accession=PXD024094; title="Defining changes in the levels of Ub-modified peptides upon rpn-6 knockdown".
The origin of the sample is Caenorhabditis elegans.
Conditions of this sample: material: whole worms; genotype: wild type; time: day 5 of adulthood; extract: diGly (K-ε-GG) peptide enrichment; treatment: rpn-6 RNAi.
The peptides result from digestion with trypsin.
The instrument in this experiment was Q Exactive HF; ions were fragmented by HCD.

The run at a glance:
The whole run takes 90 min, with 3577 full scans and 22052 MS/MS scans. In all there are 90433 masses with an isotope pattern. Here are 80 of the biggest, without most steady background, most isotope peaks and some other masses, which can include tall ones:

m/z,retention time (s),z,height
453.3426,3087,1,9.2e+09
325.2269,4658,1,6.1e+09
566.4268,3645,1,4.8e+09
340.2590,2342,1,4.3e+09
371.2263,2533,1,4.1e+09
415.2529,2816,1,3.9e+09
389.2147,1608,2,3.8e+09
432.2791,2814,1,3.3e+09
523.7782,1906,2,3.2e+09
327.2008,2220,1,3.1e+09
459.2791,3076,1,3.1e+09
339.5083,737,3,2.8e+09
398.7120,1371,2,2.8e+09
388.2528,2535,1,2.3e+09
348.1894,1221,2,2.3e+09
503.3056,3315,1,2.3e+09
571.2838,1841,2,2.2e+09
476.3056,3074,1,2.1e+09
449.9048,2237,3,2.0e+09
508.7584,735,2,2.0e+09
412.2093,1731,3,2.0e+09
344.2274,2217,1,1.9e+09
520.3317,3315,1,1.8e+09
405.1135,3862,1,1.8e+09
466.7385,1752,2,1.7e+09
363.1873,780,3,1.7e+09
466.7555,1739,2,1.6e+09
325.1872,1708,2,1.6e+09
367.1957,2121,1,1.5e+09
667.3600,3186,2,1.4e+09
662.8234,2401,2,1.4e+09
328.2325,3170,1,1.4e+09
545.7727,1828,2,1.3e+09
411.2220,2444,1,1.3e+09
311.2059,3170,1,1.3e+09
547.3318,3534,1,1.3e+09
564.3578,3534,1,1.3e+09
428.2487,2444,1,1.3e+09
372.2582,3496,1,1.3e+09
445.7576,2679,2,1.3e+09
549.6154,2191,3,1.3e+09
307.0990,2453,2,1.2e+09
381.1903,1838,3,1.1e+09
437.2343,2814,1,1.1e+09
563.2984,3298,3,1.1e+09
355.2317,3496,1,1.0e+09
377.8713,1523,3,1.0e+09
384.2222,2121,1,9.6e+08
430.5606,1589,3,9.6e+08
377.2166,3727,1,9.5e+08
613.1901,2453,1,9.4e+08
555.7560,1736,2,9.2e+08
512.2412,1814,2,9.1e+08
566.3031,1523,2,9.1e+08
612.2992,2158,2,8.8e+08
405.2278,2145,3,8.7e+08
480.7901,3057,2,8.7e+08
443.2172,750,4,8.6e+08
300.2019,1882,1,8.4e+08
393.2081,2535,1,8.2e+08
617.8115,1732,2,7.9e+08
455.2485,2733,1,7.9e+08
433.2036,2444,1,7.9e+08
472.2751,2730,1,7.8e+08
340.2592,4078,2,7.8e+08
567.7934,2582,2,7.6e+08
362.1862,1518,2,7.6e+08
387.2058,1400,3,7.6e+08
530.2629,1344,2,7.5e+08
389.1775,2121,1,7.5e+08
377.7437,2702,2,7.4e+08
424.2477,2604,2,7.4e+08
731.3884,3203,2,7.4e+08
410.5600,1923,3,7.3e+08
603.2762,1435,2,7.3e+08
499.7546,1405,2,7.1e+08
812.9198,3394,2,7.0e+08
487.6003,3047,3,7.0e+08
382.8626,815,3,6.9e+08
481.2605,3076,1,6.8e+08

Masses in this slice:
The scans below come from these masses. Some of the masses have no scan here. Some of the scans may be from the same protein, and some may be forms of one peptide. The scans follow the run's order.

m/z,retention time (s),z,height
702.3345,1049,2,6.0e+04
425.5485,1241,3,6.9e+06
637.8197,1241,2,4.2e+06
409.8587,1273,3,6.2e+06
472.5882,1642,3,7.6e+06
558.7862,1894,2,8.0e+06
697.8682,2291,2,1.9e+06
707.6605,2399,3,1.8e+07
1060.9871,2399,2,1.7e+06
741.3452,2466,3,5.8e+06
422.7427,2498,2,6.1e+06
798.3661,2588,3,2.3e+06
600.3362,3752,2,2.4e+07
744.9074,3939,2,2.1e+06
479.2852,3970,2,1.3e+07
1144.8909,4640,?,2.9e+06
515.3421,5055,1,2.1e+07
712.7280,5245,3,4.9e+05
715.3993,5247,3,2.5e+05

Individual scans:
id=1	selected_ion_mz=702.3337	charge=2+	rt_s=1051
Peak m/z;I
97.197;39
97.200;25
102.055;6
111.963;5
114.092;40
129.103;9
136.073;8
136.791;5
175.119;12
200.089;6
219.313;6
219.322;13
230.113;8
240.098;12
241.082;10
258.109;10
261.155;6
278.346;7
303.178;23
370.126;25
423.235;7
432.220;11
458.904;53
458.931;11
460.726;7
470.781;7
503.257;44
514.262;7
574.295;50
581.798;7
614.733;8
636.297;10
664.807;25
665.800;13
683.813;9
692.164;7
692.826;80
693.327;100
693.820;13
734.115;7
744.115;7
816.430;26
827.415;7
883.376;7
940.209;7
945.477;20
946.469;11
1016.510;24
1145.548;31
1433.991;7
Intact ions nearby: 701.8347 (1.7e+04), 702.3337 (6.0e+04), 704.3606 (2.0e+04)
Peptide call: QEEAEK(gg)AAEQR with an M+1 precursor
Estimated probability: 99%
Could also be: -
Protein: ABC-type antigen peptide transporter (haf-9, O44897)
Matched peaks: {"693.33": "precursor-18^2+ M+1", "692.83": "precursor-18^2+", "574.30": "y5", "503.26": "y4", "1145.55": "y9", "816.43": "y6", "370.13": "b3-17", "1016.51": "y8", "303.18": "y2", "945.48": "y7", "240.10": "b2-18", "175.12": "y1", "432.22": "y3", "241.08": "b2-17", "258.11": "b2", "230.11": "a2", "514.26": "int AEK(gg)A", "883.38": "b7-17", "102.06": "E immonium"}

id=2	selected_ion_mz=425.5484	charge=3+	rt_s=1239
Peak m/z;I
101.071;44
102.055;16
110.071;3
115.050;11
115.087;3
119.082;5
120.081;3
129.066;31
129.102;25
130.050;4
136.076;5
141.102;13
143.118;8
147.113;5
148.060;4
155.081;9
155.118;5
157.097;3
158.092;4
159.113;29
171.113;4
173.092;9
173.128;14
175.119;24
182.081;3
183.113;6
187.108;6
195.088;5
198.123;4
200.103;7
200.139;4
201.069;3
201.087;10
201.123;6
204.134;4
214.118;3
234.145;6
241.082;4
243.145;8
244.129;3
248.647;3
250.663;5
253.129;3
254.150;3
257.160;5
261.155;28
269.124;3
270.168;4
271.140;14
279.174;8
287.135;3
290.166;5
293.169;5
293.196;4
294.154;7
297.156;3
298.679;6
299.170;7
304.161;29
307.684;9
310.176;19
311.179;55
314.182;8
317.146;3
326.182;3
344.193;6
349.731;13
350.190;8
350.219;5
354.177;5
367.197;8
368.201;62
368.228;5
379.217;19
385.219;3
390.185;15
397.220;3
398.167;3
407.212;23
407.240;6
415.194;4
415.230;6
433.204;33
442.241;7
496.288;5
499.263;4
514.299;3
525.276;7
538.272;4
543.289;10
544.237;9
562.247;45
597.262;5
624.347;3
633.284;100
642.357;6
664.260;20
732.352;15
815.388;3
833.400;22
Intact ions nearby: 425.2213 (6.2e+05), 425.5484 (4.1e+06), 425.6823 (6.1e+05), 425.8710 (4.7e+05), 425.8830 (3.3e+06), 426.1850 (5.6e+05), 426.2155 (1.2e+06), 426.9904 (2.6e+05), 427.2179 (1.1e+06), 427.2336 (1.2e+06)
Peptide call: GAAK(gg)TVAEEER
Estimated probability: 99%
Could also be: -
Protein: Calcium-transporting ATPase (mca-3, B7CED8)
Matched peaks: {"633.28": "y5", "562.25": "y4", "101.07": "a2", "433.20": "y3", "129.07": "b2", "304.16": "y2", "175.12": "y1", "833.40": "y7", "102.06": "E immonium", "732.35": "y6", "543.29": "b5", "544.24": "y4-18", "525.28": "b5-18", "200.10": "b3", "442.24": "b4", "415.23": "int AK(gg)T", "642.36": "b6", "415.19": "y3-18", "158.09": "y1-17", "538.27": "y8^2+", "815.39": "y7-18", "514.30": "int AK(gg)TV", "317.15": "y5^2+", "385.22": "int AAK(gg)", "624.35": "b6-18", "287.14": "y2-17", "397.22": "int AK(gg)T-18"}

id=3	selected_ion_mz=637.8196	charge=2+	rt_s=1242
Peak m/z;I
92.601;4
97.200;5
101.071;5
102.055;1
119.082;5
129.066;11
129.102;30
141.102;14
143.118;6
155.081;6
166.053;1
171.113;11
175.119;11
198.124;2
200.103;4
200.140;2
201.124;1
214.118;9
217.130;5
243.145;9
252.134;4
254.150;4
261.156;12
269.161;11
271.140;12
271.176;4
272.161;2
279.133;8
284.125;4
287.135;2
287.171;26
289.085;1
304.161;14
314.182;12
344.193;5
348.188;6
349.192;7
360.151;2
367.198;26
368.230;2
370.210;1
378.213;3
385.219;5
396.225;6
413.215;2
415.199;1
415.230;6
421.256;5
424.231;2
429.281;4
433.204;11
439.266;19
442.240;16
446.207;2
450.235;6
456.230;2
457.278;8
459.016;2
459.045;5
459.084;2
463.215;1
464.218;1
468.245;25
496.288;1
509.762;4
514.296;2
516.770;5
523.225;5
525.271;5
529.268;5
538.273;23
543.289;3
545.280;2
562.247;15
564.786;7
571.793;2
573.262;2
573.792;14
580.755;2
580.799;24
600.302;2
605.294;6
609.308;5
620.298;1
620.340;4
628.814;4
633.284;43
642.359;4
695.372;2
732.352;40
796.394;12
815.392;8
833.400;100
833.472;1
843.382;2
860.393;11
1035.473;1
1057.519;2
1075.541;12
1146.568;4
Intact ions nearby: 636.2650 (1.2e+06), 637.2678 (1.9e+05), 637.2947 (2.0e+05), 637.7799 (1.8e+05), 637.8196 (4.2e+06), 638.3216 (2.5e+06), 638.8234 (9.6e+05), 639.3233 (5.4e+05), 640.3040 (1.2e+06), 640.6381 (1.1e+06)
The same neutral mass as scan 2, at another charge and at about the same time. The peaks in common include that scan's y1, y2, y3, y4, y5, y6, y7 and y8^2+.
Peptide call: GAAK(gg)TVAEEER
Estimated probability: 99%
Could also be: -
Protein: Calcium-transporting ATPase (mca-3, B7CED8)
Matched peaks: {"833.40": "y7", "633.28": "y5", "732.35": "y6", "538.27": "y8^2+", "442.24": "b4", "562.25": "y4", "304.16": "y2", "573.79": "y9^2+", "314.18": "int AK(gg)", "1075.54": "y8", "171.11": "int VA", "433.20": "y3", "129.07": "b2", "175.12": "y1", "815.39": "y7-18", "564.79": "y9-18^2+", "143.12": "int VA-28", "415.23": "int AK(gg)T", "101.07": "a2", "529.27": "y8-18^2+", "344.19": "int K(gg)T", "609.31": "y10^2+", "385.22": "int AAK(gg)", "200.10": "b3", "642.36": "b6", "1146.57": "y9", "628.81": "precursor-18^2+", "254.15": "int TVA-18", "543.29": "b5", "600.30": "y10-18^2+", "272.16": "int TVA", "1057.52": "y8-18", "424.23": "b4-18", "287.14": "y2-17", "514.30": "int AK(gg)TV", "102.06": "E immonium", "201.12": "int TV"}

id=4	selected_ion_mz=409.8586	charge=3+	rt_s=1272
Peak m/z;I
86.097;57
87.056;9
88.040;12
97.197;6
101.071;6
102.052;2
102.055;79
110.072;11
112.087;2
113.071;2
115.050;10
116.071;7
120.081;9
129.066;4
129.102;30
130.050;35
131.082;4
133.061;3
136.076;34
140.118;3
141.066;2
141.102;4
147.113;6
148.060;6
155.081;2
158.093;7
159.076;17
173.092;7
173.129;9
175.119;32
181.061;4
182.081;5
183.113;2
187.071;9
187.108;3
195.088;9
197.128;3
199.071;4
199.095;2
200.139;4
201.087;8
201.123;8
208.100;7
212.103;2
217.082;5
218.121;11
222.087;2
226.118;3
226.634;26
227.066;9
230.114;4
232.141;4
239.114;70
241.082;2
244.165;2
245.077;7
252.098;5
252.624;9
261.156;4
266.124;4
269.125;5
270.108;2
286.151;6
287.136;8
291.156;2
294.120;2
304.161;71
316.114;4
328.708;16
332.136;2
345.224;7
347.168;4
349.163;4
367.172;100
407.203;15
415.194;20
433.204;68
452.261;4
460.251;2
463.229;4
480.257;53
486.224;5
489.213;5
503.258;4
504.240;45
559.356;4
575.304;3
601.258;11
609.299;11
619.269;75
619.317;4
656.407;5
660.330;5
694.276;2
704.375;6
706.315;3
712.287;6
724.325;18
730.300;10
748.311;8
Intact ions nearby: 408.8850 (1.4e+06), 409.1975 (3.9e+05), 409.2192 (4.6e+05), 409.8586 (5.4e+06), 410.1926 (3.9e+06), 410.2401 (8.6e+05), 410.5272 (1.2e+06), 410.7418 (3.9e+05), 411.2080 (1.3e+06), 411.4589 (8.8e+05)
Peptide call: THQLEDAEER
Estimated probability: 99%
Could also be: -
Protein: Myosin-4 (unc-54, P02566)
Matched peaks: {"367.17": "b3", "102.06": "E immonium", "619.27": "y5", "304.16": "y2", "239.11": "b2", "433.20": "y3", "86.10": "L/I immonium", "480.26": "b4", "504.24": "y4", "175.12": "y1", "415.19": "y3-18", "724.33": "b6", "159.08": "int DA-28", "88.04": "D immonium", "609.30": "b5", "110.07": "H immonium", "601.26": "y5-18", "730.30": "y6-18", "187.07": "int DA", "227.07": "int ED-18", "252.62": "y4^2+", "287.14": "y2-17", "201.09": "int AE", "748.31": "y6", "158.09": "y1-17", "245.08": "int ED", "208.10": "y3-18^2+", "173.09": "int AE-28", "101.07": "Q immonium", "286.15": "y2-18", "217.08": "int ED-28", "452.26": "a4", "349.16": "b3-18", "463.23": "b4-17", "316.11": "int EDA", "266.12": "int HQ", "706.32": "b6-18", "112.09": "R-17 immonium"}

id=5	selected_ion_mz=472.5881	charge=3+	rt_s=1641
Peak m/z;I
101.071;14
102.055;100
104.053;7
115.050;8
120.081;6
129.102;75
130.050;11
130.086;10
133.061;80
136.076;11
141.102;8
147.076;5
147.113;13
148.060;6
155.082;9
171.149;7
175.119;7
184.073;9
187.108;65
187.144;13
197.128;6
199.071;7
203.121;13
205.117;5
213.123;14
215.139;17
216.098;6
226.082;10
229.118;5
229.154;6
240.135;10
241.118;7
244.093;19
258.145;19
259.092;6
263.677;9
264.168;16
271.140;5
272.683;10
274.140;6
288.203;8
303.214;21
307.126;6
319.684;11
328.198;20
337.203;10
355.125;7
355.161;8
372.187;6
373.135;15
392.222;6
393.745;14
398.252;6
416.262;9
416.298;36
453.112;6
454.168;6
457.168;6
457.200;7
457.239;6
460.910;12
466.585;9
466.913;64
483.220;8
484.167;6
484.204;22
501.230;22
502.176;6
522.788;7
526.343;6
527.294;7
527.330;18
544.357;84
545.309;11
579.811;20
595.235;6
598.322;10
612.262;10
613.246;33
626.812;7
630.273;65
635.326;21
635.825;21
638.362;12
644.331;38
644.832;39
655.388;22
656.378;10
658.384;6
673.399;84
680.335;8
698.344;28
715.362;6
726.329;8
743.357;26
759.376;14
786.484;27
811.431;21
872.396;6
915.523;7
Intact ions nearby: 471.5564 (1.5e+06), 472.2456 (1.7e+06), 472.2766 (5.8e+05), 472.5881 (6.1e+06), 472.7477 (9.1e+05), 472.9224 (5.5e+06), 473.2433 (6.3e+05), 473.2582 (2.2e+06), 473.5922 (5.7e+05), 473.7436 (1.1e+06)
Peptide call: KENEELEQIRK
Estimated probability: 99%
Could also be: -
Protein: Troponin T (tnt-2, Q7Z072)
Matched peaks: {"102.06": "E immonium", "673.40": "y5", "544.36": "y4", "129.10": "y1-18", "630.27": "b5", "466.91": "precursor-17^3+", "644.83": "y10^2+ M+1", "644.33": "y10^2+", "416.30": "y3", "613.25": "b5-17", "786.48": "y6", "743.36": "b6", "501.23": "b4", "655.39": "y5-18", "484.20": "b4-17", "635.83": "b10^2+ M+1", "303.21": "y2", "635.33": "b10^2+", "328.20": "y5-18^2+", "579.81": "y9^2+", "244.09": "int EN", "258.15": "b2", "527.33": "y4-17", "264.17": "y4-17^2+", "373.14": "int ENE", "101.07": "Q immonium", "393.75": "y6^2+", "147.11": "y1", "272.68": "y4^2+", "337.20": "y5^2+", "226.08": "int EN-18", "612.26": "b5-18", "130.09": "y1-17", "240.14": "b2-18", "656.38": "y5-17", "466.59": "precursor-18^3+", "726.33": "b6-17", "355.16": "b3-17", "483.22": "b4-18", "355.13": "int ENE-18", "522.79": "y8^2+", "241.12": "b2-17", "915.52": "y7", "527.29": "int EQIR", "626.81": "b10-17^2+", "259.09": "int EE", "872.40": "b7", "216.10": "int EN-28", "307.13": "b5-17^2+", "372.19": "b3", "526.34": "y4-18", "715.36": "a6", "398.25": "int QIR", "502.18": "int ENEE"}

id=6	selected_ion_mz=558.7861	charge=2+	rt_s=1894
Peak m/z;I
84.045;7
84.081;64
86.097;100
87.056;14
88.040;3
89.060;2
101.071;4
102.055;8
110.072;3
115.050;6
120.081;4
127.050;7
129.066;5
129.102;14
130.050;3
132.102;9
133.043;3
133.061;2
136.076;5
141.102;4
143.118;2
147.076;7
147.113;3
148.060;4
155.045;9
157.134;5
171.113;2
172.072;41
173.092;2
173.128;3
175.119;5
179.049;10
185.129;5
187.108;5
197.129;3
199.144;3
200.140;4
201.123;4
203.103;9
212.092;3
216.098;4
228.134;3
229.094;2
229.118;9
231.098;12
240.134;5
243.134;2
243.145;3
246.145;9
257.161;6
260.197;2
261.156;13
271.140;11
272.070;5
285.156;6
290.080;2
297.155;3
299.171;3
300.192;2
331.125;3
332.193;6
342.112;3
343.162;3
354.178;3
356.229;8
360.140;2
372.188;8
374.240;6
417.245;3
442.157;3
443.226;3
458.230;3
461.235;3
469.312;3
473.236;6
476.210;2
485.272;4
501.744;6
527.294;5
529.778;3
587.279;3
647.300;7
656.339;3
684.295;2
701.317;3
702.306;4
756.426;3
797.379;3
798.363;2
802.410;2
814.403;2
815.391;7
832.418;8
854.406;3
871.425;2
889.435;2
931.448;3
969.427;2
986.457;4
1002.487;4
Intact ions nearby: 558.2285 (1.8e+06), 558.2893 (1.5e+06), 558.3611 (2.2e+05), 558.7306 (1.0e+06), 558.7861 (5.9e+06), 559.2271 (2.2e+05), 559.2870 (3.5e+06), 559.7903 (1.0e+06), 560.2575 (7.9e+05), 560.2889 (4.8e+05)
Peptide call: GNIK(gg)ETNNL
Estimated probability: 75%
Could also be: -
Protein: Calcium-transporting ATPase (mca-3, B7CED8), if the peptide is right
Matched peaks: {"86.10": "L/I immonium", "172.07": "b2", "87.06": "N immonium", "246.15": "y2", "132.10": "y1", "229.12": "y2-17", "155.05": "b2-17", "832.42": "y6", "102.06": "E immonium", "815.39": "y6-17", "84.05": "E-18 immonium", "285.16": "b3", "257.16": "a3", "473.24": "int K(gg)ET", "527.29": "b4", "485.27": "int IK(gg)E", "656.34": "b5", "461.24": "y4", "443.23": "y4-18", "343.16": "y3-17", "587.28": "int K(gg)ETN", "228.13": "y2-18", "854.41": "b7-17", "814.40": "y6-18", "871.43": "b7"}

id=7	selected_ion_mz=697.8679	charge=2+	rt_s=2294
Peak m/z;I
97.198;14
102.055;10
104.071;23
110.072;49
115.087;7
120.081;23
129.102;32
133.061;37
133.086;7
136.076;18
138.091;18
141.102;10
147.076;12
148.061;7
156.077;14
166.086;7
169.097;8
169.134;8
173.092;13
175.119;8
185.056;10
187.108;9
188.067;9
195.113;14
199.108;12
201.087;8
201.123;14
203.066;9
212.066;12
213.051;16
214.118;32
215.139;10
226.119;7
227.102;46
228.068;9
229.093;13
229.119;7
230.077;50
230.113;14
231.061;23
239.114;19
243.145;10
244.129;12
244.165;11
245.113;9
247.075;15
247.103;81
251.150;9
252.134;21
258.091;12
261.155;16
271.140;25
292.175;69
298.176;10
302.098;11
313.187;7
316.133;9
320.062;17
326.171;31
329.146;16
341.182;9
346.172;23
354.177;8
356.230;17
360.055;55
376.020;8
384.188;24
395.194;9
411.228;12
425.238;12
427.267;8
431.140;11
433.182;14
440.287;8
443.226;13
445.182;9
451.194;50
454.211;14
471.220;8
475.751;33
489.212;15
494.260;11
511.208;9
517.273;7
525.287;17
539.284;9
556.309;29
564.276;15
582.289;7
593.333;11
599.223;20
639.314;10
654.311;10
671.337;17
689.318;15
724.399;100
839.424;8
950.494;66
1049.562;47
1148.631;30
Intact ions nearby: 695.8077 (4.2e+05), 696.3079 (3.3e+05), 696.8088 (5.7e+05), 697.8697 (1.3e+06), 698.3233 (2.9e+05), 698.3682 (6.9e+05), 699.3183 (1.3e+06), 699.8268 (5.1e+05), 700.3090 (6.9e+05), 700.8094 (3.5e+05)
Peptide call: IK(gg)AEPAPEVVNN
Estimated probability: 98%
Could also be: -
Protein: Lysozyme-like protein 1 (lys-1, O62415)
Matched peaks: {"724.40": "b6", "247.10": "y2", "950.49": "b8", "230.08": "y2-17", "1049.56": "b9", "133.06": "y1", "475.75": "b8^2+", "326.17": "int PEV", "1148.63": "b10", "556.31": "b4", "346.17": "y3", "525.29": "b9^2+", "671.34": "y6", "356.23": "b2", "329.15": "y3-17", "443.23": "int K(gg)AE", "229.09": "y2-18", "425.24": "int PEVV", "411.23": "b7^2+", "494.26": "int PAPEV", "593.33": "int PAPEVV", "102.06": "E immonium", "654.31": "y6-17", "539.28": "b4-17", "395.19": "int EPAP", "839.42": "y8", "427.27": "b3", "313.19": "int VVN"}

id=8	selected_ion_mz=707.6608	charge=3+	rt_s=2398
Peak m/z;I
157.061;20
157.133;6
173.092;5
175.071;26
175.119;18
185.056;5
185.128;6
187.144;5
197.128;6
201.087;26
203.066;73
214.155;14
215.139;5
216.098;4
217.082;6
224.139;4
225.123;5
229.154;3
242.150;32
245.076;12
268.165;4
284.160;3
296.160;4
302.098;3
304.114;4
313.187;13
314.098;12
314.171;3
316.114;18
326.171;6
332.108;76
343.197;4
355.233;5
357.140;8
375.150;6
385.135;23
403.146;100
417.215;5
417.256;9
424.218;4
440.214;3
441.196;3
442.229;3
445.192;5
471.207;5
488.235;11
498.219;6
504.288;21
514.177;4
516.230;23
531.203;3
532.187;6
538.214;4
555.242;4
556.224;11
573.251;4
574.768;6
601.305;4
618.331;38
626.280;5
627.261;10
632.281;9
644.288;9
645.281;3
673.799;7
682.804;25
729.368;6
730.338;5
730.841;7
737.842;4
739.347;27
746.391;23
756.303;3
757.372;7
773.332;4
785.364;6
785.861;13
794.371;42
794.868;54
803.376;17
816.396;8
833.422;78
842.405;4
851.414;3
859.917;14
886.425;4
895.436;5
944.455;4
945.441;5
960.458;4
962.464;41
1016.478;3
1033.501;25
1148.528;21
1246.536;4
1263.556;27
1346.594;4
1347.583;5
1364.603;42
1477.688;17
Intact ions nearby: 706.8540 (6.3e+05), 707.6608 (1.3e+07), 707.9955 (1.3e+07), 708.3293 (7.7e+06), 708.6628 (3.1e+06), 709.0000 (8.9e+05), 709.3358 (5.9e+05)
Peptide call: SDEAIQLTDDAESQNSK(gg)R
Estimated probability: 99%
Could also be: -
Protein: Serine incorporator 1 (CELE_Y57E12AL.1, H2KZT9)
Matched peaks: {"403.15": "b4", "833.42": "y6", "332.11": "b3", "203.07": "b2", "794.87": "y13-17^2+", "1364.60": "y11", "794.37": "y13-18^2+", "962.46": "y7", "618.33": "y4", "242.15": "int IQ", "1263.56": "y10", "739.35": "y12^2+", "201.09": "int EA", "175.07": "a2", "682.80": "y11^2+", "1033.50": "y8", "385.14": "b4-18", "516.23": "b5", "746.39": "y5", "504.29": "y3", "1148.53": "y9", "175.12": "y1", "316.11": "int DEA", "1477.69": "y12", "803.38": "y13^2+", "859.92": "y14^2+", "214.16": "int IQ-28", "313.19": "int AIQ", "314.10": "b3-18", "245.08": "int DE", "488.24": "a5", "627.26": "b6-17", "417.26": "y2", "632.28": "y10^2+", "644.29": "b6", "816.40": "y6-17", "673.80": "y11-18^2+", "730.84": "y12-17^2+", "757.37": "b7", "498.22": "b5-18", "197.13": "int LT-18", "157.13": "int AI-28", "574.77": "y9^2+", "217.08": "int TD", "729.37": "y5-17", "185.13": "int AI", "375.15": "a4", "185.06": "b2-18", "945.44": "y7-17", "187.14": "int LT-28", "417.22": "y6^2+", "626.28": "b6-18", "215.14": "int LT", "730.34": "y12-18^2+", "445.19": "int LTDD", "355.23": "int IQL", "895.44": "y15^2+", "173.09": "int EA-28", "1347.58": "y11-17", "1346.59": "y11-18", "304.11": "a3", "944.46": "y7-18", "343.20": "int QLT", "1246.54": "y10-17", "296.16": "int EAI-18", "601.31": "y4-17", "886.43": "y15-18^2+", "216.10": "int SQ", "302.10": "int DDA", "1016.48": "y8-17", "314.17": "int EAI", "442.23": "int EAIQ"}

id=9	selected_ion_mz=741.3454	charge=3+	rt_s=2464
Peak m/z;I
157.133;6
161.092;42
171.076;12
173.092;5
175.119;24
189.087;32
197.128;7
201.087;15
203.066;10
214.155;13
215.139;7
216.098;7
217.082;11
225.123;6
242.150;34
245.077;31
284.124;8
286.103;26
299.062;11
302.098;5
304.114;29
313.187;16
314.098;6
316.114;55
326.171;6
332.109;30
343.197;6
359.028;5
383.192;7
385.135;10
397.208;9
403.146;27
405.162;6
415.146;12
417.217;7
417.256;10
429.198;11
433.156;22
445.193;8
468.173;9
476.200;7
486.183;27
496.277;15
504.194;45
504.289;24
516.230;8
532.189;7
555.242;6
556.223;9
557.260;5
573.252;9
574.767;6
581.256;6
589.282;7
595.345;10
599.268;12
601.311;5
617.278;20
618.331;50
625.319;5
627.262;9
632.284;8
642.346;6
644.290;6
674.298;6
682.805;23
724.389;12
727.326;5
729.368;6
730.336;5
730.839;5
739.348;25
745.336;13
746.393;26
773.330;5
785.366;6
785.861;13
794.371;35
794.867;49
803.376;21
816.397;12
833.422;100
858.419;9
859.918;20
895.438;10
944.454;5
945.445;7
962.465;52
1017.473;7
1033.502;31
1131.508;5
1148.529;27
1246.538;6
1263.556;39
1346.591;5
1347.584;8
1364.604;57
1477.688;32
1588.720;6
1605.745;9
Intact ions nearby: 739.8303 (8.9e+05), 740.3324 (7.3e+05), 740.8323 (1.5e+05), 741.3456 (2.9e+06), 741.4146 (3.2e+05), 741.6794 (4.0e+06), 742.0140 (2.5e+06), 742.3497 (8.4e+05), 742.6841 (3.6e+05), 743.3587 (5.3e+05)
Compared with scan 8, this peptide measures about 101.05 Da heavier. Recurring here: that scan's y10^2+, y11, y11^2+, y12, y12^2+, y13^2+, y14^2+ and y15^2+. Moved by the same mass: scan 8's b2 to 304.11 (b3 here), b3 to 433.16 (b4 here), b4 to 504.19 (b5 here), b5 to 617.28 (b6 here), b6 to 745.34 (b7 here).
Peptide call: TSDEAIQLTDDAESQNSK(gg)R
Estimated probability: 99%
Could also be: -
Protein: Serine incorporator 1 (CELE_Y57E12AL.1, H2KZT9)
Matched peaks: {"833.42": "y6", "1364.60": "y11", "316.11": "int DEA", "962.47": "y7", "618.33": "y4", "794.87": "y13-17^2+", "504.19": "b5", "161.09": "a2", "1263.56": "y10", "794.37": "y13-18^2+", "242.15": "int IQ", "189.09": "b2", "1477.69": "y12", "1033.50": "y8", "245.08": "int DE", "332.11": "int SDE", "304.11": "b3", "1148.53": "y9", "486.18": "b5-18", "403.15": "int SDEA", "746.39": "y5", "286.10": "b3-18", "739.35": "y12^2+", "504.29": "y3", "175.12": "y1", "682.81": "y11^2+", "433.16": "b4", "803.38": "y13^2+", "617.28": "b6", "859.92": "y14^2+", "313.19": "int AIQ", "201.09": "int EA", "745.34": "b7", "214.16": "int IQ-28", "599.27": "b6-18", "171.08": "b2-18", "816.40": "y6-17", "415.15": "b4-18", "429.20": "int DEAI", "217.08": "int TD", "203.07": "int SD", "895.44": "y15^2+", "417.26": "y2", "1605.75": "y13", "858.42": "b8", "632.28": "y10^2+", "1347.58": "y11-17", "445.19": "int LTDD", "1017.47": "y17^2+", "197.13": "int LT-18", "215.14": "int LT", "589.28": "a6", "945.45": "y7-17", "476.20": "a5", "216.10": "int SQ", "417.22": "y6^2+", "1588.72": "y13-17", "1246.54": "y10-17", "674.30": "y11-17^2+", "343.20": "int QLT", "729.37": "y5-17", "574.77": "y9^2+", "405.16": "a4", "314.10": "int SDE-18", "730.84": "y12-17^2+", "302.10": "int DDA", "727.33": "b7-18", "1346.59": "y11-18", "173.09": "int EA-28", "1131.51": "y9-17", "730.34": "y12-18^2+", "944.45": "y7-18", "601.31": "y4-17"}

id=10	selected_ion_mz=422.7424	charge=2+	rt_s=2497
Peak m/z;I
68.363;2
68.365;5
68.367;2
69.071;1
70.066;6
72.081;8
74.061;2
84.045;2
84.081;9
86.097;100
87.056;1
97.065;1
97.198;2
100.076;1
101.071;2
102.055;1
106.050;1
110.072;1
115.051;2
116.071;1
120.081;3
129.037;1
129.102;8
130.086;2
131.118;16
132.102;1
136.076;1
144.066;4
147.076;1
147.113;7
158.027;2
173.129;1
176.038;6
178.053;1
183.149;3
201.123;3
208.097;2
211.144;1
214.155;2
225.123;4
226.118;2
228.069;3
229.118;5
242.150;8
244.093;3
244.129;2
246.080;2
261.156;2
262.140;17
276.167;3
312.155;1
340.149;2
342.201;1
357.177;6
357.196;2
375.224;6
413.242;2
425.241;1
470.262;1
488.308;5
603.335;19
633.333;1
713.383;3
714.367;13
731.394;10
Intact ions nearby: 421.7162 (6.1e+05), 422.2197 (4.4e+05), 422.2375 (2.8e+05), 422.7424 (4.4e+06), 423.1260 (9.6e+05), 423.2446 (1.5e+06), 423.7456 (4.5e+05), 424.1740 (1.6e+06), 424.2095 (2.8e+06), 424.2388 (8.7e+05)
Peptide call: LQDLIDK
Estimated probability: 99%
Could also be: -
Protein: Myosin-4 (unc-54, P02566)
Matched peaks: {"86.10": "L/I immonium", "603.34": "y5", "262.14": "y2", "714.37": "y6-17", "731.39": "y6", "84.08": "K-17 immonium", "242.15": "b2", "129.10": "y1-18", "147.11": "y1", "375.22": "y3", "357.18": "b3", "229.12": "int DL", "488.31": "y4", "225.12": "b2-17", "713.38": "y6-18", "201.12": "int DL-28", "244.09": "int QD", "244.13": "y2-18", "357.20": "y6-18^2+", "130.09": "y1-17", "84.05": "Q-17 immonium", "340.15": "b3-17", "101.07": "Q immonium", "214.16": "a2", "342.20": "int DLI", "470.26": "b4"}

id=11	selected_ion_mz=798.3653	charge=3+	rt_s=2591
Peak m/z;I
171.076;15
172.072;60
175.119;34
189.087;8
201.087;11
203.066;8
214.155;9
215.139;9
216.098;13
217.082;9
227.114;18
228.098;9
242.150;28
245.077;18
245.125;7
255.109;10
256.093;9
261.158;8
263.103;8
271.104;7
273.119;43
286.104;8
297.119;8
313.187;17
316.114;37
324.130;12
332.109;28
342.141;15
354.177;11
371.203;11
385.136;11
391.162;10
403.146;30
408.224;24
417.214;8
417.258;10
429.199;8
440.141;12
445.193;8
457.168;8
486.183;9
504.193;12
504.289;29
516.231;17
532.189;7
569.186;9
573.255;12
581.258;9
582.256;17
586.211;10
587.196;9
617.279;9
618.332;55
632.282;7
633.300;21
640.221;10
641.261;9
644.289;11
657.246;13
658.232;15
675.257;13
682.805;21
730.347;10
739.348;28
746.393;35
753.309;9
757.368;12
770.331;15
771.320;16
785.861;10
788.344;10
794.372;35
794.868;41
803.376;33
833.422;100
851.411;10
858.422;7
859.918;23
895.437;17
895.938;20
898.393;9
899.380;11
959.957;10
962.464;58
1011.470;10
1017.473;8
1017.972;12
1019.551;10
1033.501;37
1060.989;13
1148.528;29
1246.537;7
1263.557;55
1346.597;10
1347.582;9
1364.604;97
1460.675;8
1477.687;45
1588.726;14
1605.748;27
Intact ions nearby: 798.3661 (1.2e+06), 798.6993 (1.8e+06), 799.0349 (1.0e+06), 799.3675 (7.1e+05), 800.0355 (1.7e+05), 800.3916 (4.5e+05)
Relative to scan 9, this peptide measures about 171.06 Da heavier. The peaks in common include that scan's y11^2+, y12, y12^2+, y13, y13^2+, y14^2+, y15^2+ and y17^2+. Moved by the same mass: scan 9's b5 to 675.26 (b7 here), b6 to 788.34 (b8 here).
Peptide call: GNTSDEAIQLTDDAESQNSK(gg)R
Estimated probability: 99%
Could also be: -
Protein: Serine incorporator 1 (CELE_Y57E12AL.1, H2KZT9)
Matched peaks: {"833.42": "y6", "1364.60": "y11", "172.07": "b2", "962.46": "y7", "1263.56": "y10", "618.33": "y4", "1477.69": "y12", "273.12": "b3", "794.87": "y13-17^2+", "1033.50": "y8", "316.11": "int DEA", "746.39": "y5", "794.37": "y13-18^2+", "175.12": "y1", "803.38": "y13^2+", "403.15": "int SDEA", "504.29": "y3", "1148.53": "y9", "242.15": "int IQ", "332.11": "int SDE", "739.35": "y12^2+", "1605.75": "y13", "859.92": "y14^2+", "682.81": "y11^2+", "895.94": "y15^2+ M+1", "245.08": "int DE", "313.19": "int AIQ", "895.44": "y15^2+", "771.32": "b8-17", "171.08": "int TS-18", "658.23": "b7-17", "342.14": "b4-18", "770.33": "b8-18", "1588.73": "y13-17", "1060.99": "y18^2+", "657.25": "b7-18", "675.26": "b7", "216.10": "int NT", "1017.97": "y17^2+ M+1", "201.09": "int EA", "899.38": "b9-17", "417.26": "y2", "255.11": "b3-18", "1011.47": "b10-18", "959.96": "y16^2+", "851.41": "y14-17^2+", "586.21": "b6-18", "730.35": "y12-18^2+", "1346.60": "y11-18", "788.34": "b8", "587.20": "b6-17", "256.09": "b3-17", "214.16": "int IQ-28", "215.14": "int LT", "898.39": "b9-18", "217.08": "int TD", "1347.58": "y11-17", "429.20": "int DEAI", "1017.47": "y17^2+", "457.17": "b5-18", "417.21": "y6^2+", "445.19": "int LTDD", "203.07": "int SD", "189.09": "int TS", "1246.54": "y10-17", "632.28": "y10^2+", "245.13": "a3"}

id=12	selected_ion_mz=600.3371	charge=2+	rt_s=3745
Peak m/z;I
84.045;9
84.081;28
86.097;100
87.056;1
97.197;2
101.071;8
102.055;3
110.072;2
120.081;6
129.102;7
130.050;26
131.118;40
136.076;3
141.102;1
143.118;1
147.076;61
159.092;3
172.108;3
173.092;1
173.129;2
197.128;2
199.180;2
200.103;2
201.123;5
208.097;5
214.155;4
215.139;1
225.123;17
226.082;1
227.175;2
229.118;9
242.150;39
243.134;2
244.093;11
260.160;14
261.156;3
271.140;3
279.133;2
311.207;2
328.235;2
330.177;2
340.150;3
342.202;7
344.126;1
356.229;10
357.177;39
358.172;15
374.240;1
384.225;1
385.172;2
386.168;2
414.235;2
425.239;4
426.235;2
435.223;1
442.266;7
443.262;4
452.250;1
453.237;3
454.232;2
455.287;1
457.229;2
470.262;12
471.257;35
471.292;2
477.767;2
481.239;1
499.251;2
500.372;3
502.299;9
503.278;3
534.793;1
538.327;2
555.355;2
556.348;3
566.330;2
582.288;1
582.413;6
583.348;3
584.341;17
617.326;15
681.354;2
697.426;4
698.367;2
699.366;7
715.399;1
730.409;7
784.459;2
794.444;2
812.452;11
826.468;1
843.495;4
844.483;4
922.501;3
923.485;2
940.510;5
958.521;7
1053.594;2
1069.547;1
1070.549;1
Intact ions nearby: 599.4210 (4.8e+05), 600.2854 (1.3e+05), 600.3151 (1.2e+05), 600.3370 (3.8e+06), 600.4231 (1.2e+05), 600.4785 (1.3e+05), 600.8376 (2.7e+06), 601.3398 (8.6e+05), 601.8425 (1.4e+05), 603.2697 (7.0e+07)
Against scan 10, the neutral mass is about 355.19 Da heavier. Shared peaks include scan 10's b2, b3 and b4. Shifted by that mass: scan 10's y1 to 502.30 (y3 here), y2 to 617.33 (y4 here), y3 to 730.41 (y5 here), y4 to 843.50 (y6 here), y5 to 958.52 (y7 here).
Peptide call: LQDLIDK(gg)LQ
Estimated probability: 99%
Could also be: -
Protein: Myosin-4 (unc-54, P02566)
Matched peaks: {"86.10": "L/I immonium", "147.08": "y1", "357.18": "b3", "242.15": "b2", "471.26": "int IDK(gg)", "130.05": "y1-17", "225.12": "b2-17", "584.34": "int LIDK(gg)", "358.17": "int DK(gg)", "617.33": "y4", "260.16": "y2", "470.26": "b4", "244.09": "int QD", "356.23": "int K(gg)L", "502.30": "y3", "84.05": "Q-17 immonium", "229.12": "int DL", "101.07": "Q immonium", "442.27": "a4", "342.20": "int DLI", "958.52": "y7", "730.41": "y5", "940.51": "b7", "201.12": "int DL-28", "214.16": "a2", "843.50": "y6", "453.24": "b4-17", "340.15": "b3-17", "583.35": "b5", "922.50": "b7-18", "227.18": "int LI", "328.24": "int K(gg)L-28", "1053.59": "b8", "923.49": "b7-17", "698.37": "b6", "457.23": "int DLID", "243.13": "y2-17", "199.18": "int LI-28", "330.18": "int DK(gg)-28", "826.47": "y6-17", "534.79": "y8-18^2+", "452.25": "b4-18", "1069.55": "y8-17", "1070.55": "y8-17 M+1"}

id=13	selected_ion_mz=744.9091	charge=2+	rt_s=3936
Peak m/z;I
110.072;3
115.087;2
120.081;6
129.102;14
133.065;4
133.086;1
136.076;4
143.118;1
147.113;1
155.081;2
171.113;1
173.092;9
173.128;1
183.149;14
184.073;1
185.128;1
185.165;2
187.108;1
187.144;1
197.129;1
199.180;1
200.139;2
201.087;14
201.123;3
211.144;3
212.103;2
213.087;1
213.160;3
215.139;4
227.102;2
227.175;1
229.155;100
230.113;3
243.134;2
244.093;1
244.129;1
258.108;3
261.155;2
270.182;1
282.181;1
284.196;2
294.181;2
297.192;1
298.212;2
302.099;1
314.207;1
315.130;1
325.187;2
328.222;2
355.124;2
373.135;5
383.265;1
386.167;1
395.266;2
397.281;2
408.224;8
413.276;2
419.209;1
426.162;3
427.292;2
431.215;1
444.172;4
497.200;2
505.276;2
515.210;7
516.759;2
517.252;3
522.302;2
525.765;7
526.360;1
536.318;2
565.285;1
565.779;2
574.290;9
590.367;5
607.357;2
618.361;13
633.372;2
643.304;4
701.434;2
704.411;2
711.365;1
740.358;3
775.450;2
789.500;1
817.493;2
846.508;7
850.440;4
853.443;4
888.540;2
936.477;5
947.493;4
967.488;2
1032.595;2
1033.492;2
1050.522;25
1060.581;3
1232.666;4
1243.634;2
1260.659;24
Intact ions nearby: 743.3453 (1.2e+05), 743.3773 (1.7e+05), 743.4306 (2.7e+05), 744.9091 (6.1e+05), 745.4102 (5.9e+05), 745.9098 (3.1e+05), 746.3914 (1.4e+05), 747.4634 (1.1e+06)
Peptide call: AEGDAAKPPVNPIPL
Estimated probability: 99%
Could also be: -
Protein: Troponin T (tnt-2, Q7Z072)
Matched peaks: {"229.16": "y2", "1050.52": "b11", "1260.66": "b13", "201.09": "b2", "618.36": "int PPVNPI", "574.29": "b12^2+", "173.09": "a2", "408.22": "int PPVN", "515.21": "b6", "525.77": "b11^2+", "846.51": "y8", "936.48": "b10", "373.14": "b4", "643.30": "b7", "1232.67": "a13", "444.17": "b5", "426.16": "b5-18", "740.36": "b8", "258.11": "b3", "230.11": "a3", "211.14": "y2-18", "517.25": "b11-17^2+", "325.19": "int NPI", "1033.49": "b11-17", "505.28": "int PPVNP", "497.20": "b6-18", "516.76": "b11-18^2+", "565.78": "b12-17^2+", "212.10": "int NP", "1243.63": "b13-17", "355.12": "b4-18", "200.14": "int AK", "607.36": "y12-18^2+", "294.18": "int PPV", "197.13": "int PV", "419.21": "b9^2+", "565.29": "b12-18^2+", "244.09": "int GDA", "302.10": "int EGD", "297.19": "int AKP", "315.13": "int GDAA"}

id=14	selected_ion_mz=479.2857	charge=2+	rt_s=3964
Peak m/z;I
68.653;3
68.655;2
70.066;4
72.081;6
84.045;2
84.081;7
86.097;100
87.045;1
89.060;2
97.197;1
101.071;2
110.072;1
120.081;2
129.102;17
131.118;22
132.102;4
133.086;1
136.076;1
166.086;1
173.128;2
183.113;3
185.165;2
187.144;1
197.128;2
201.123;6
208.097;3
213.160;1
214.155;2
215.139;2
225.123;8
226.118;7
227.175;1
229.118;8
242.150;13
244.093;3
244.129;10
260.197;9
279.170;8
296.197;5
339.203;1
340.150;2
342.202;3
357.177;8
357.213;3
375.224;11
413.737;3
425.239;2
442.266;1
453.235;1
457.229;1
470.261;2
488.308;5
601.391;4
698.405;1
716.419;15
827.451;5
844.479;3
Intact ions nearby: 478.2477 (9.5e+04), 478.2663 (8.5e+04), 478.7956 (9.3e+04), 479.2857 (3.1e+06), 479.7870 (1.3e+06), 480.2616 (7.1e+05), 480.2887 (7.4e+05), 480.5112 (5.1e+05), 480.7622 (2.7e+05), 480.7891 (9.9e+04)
Compared with scan 10, this peptide measures about 113.09 Da heavier. Recurring here: that scan's b2, b3 and b4. Shifted by that mass: scan 10's y1 to 260.20 (y2 here), y2 to 375.22 (y3 here), y3 to 488.31 (y4 here), y4 to 601.39 (y5 here), y5 to 716.42 (y6 here).
Peptide call: LQDLIDKL
Estimated probability: 99%
Could also be: -
Protein: Myosin-4 (unc-54, P02566)
Matched peaks: {"86.10": "L/I immonium", "716.42": "y6", "242.15": "b2", "375.22": "y3", "244.13": "int DK", "260.20": "y2", "225.12": "b2-17", "357.18": "b3", "229.12": "int DL", "84.08": "K-17 immonium", "201.12": "int DL-28", "488.31": "y4", "827.45": "y7-17", "601.39": "y5", "132.10": "y1", "844.48": "y7", "413.74": "b7^2+", "342.20": "int DLI", "244.09": "int QD", "357.21": "y3-18", "340.15": "b3-17", "84.05": "Q-17 immonium", "470.26": "b4", "214.16": "a2", "101.07": "Q immonium", "698.41": "y6-18", "442.27": "a4", "457.23": "int DLID", "453.24": "b4-17", "227.18": "int LI"}

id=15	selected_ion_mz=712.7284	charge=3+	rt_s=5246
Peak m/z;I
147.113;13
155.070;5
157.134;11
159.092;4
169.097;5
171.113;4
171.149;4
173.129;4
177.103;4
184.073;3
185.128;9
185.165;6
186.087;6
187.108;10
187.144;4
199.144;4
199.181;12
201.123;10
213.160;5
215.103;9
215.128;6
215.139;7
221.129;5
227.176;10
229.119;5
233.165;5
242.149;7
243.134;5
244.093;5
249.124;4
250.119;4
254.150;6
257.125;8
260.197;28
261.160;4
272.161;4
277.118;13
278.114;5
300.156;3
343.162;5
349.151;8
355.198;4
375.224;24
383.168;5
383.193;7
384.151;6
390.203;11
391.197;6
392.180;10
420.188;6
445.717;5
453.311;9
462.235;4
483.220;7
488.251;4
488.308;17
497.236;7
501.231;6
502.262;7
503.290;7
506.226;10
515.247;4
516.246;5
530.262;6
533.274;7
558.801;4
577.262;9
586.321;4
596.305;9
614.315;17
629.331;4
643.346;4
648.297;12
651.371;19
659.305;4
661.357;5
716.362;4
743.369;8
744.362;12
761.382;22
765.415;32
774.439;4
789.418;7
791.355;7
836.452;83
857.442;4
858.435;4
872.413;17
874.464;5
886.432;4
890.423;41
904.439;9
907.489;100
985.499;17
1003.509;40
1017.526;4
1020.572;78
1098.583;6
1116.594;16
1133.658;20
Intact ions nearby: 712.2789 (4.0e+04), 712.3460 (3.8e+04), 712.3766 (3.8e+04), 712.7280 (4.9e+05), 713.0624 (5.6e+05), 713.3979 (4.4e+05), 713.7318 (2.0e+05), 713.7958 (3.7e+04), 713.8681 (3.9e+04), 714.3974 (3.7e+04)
Peptide call: VDQGTLFELILAANYLDIK
Estimated probability: 99%
Could also be: -
Protein: Skp1-related protein (skr-1, G5ECU1)
Matched peaks: {"907.49": "y8", "836.45": "y7", "1020.57": "y9", "890.42": "b8", "1003.51": "b9", "765.42": "y6", "260.20": "y2", "375.22": "y3", "761.38": "b7", "1133.66": "y10", "651.37": "y5", "488.31": "y4", "614.32": "b6", "872.41": "b8-18", "985.50": "b9-18", "1116.59": "b10", "147.11": "y1", "277.12": "int FE", "744.36": "b7-17", "199.18": "int LI-28", "390.20": "int LFE", "157.13": "int LA-28", "506.23": "int NYLD", "227.18": "int LI", "187.11": "a2", "392.18": "int YLD", "201.12": "int LD-28", "596.31": "b6-18", "215.10": "b2", "185.13": "int LA", "257.13": "int AAN", "349.15": "int ANY", "743.37": "b7-18", "215.14": "int TL", "503.29": "int LFEL", "483.22": "b5-18", "501.23": "b5", "391.20": "int NYL", "420.19": "int AANY", "186.09": "int QG", "1098.58": "b10-18", "254.15": "int GTL-18", "243.13": "int EL", "343.16": "b3", "244.09": "int DQ", "278.11": "int NY", "229.12": "int LD", "233.17": "int LF-28", "586.32": "a6", "272.16": "int GTL", "249.12": "int FE-28", "261.16": "int LF", "462.24": "int ANYL", "187.14": "int TL-28", "250.12": "int NY-28"}

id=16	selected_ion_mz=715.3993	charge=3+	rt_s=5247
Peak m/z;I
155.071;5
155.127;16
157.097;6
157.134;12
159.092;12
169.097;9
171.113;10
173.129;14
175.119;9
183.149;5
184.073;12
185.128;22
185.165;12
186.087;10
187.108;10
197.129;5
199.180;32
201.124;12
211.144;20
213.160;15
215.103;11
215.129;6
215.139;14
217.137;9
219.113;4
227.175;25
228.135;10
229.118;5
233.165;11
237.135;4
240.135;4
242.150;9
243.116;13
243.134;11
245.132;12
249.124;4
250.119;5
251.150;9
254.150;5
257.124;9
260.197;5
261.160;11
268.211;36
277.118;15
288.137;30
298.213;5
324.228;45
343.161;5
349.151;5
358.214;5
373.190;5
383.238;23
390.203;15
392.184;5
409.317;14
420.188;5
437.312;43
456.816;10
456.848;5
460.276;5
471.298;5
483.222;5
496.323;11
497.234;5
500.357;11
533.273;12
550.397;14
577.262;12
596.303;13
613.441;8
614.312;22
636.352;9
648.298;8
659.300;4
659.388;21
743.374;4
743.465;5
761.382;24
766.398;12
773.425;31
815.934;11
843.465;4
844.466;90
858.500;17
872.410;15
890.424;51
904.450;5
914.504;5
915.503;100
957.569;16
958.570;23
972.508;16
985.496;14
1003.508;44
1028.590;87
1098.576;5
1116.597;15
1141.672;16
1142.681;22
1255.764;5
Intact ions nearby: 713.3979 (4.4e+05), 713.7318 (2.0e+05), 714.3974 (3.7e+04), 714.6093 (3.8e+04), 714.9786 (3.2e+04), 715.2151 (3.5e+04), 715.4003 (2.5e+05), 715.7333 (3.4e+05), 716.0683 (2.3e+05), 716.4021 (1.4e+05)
Against scan 15, this peptide measures about 8.01 Da heavier. The peaks in common include scan 15's b2, b3, b6, b7, b8, b9 and b10. Shifted by that mass: scan 15's y1 to 155.13, y2 to 268.21, y3 to 383.24, y4 to 496.32, y5 to 659.39.
Peptide call: VDQGTLFELILAANYLDIK(+8)
Estimated probability: 99%
Could also be: -
Protein: Skp1-related protein (skr-1, G5ECU1)
Matched peaks: {"915.50": "y8", "844.47": "y7", "1028.59": "y9", "890.42": "b8", "1003.51": "b9", "268.21": "y2", "199.18": "int LI-28", "773.43": "y6", "227.18": "int LI", "761.38": "b7", "383.24": "y3", "614.31": "b6", "1142.68": "y10 M+1", "185.13": "int LA", "659.39": "y5", "155.13": "y1", "1141.67": "y10", "872.41": "b8-18", "390.20": "int LFE", "1116.60": "b10", "277.12": "int FE", "985.50": "b9-18", "215.14": "int TL", "596.30": "b6-18", "157.13": "int LA-28", "201.12": "int LD-28", "233.17": "int LF-28", "496.32": "y4", "215.10": "b2", "243.13": "int EL", "261.16": "int LF", "186.09": "int QG", "187.11": "a2", "257.12": "int AAN", "298.21": "int ILA", "1098.58": "b10-18", "420.19": "int AANY", "483.22": "b5-18", "343.16": "b3", "349.15": "int ANY", "392.18": "int YLD", "229.12": "int LD", "197.13": "int TL-18", "743.37": "b7-18", "249.12": "int FE-28"}

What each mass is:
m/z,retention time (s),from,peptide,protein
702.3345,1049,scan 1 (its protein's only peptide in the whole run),QEEAEK(gg)AAEQR with an M+1 precursor,haf-9 (rests on one peptide)
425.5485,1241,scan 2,GAAK(gg)TVAEEER,mca-3
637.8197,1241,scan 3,GAAK(gg)TVAEEER,mca-3
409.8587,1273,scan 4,THQLEDAEER,unc-54
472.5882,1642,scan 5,KENEELEQIRK,tnt-2
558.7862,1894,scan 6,GNIK(gg)ETNNL (uncertain),"mca-3, if the peptide is right"
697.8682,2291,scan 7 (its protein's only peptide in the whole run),IK(gg)AEPAPEVVNN,lys-1 (rests on one peptide)
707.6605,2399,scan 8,SDEAIQLTDDAESQNSK(gg)R,Serine incorporator 1 (H2KZT9)
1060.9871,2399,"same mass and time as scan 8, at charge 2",SDEAIQLTDDAESQNSK(gg)R,Serine incorporator 1 (H2KZT9)
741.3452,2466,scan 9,TSDEAIQLTDDAESQNSK(gg)R,Serine incorporator 1 (H2KZT9)
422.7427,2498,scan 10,LQDLIDK,unc-54
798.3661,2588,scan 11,GNTSDEAIQLTDDAESQNSK(gg)R,Serine incorporator 1 (H2KZT9)
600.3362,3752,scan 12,LQDLIDK(gg)LQ,unc-54
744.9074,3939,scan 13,AEGDAAKPPVNPIPL,tnt-2
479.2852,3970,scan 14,LQDLIDKL,unc-54
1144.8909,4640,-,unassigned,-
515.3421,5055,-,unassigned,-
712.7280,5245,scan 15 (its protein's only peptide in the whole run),VDQGTLFELILAANYLDIK,skr-1 (rests on one peptide)
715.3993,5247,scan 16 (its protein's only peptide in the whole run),VDQGTLFELILAANYLDIK(+8),skr-1 (rests on one peptide)

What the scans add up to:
- Scans 4, 10, 12 and 14: 4 peptides of Myosin-4 (unc-54, P02566). These scans cover residues 1873-1881 and 1909-1918 of its 1963 residues.
- Scans 5 and 13: 2 peptides of Troponin T (tnt-2, Q7Z072). These scans cover residues 354-364 and 377-391 of its 428 residues.
- Scans 8, 9 and 11: 3 peptides of Serine incorporator 1 (CELE_Y57E12AL.1, H2KZT9). These scans cover residues 353-373 of its 453 residues.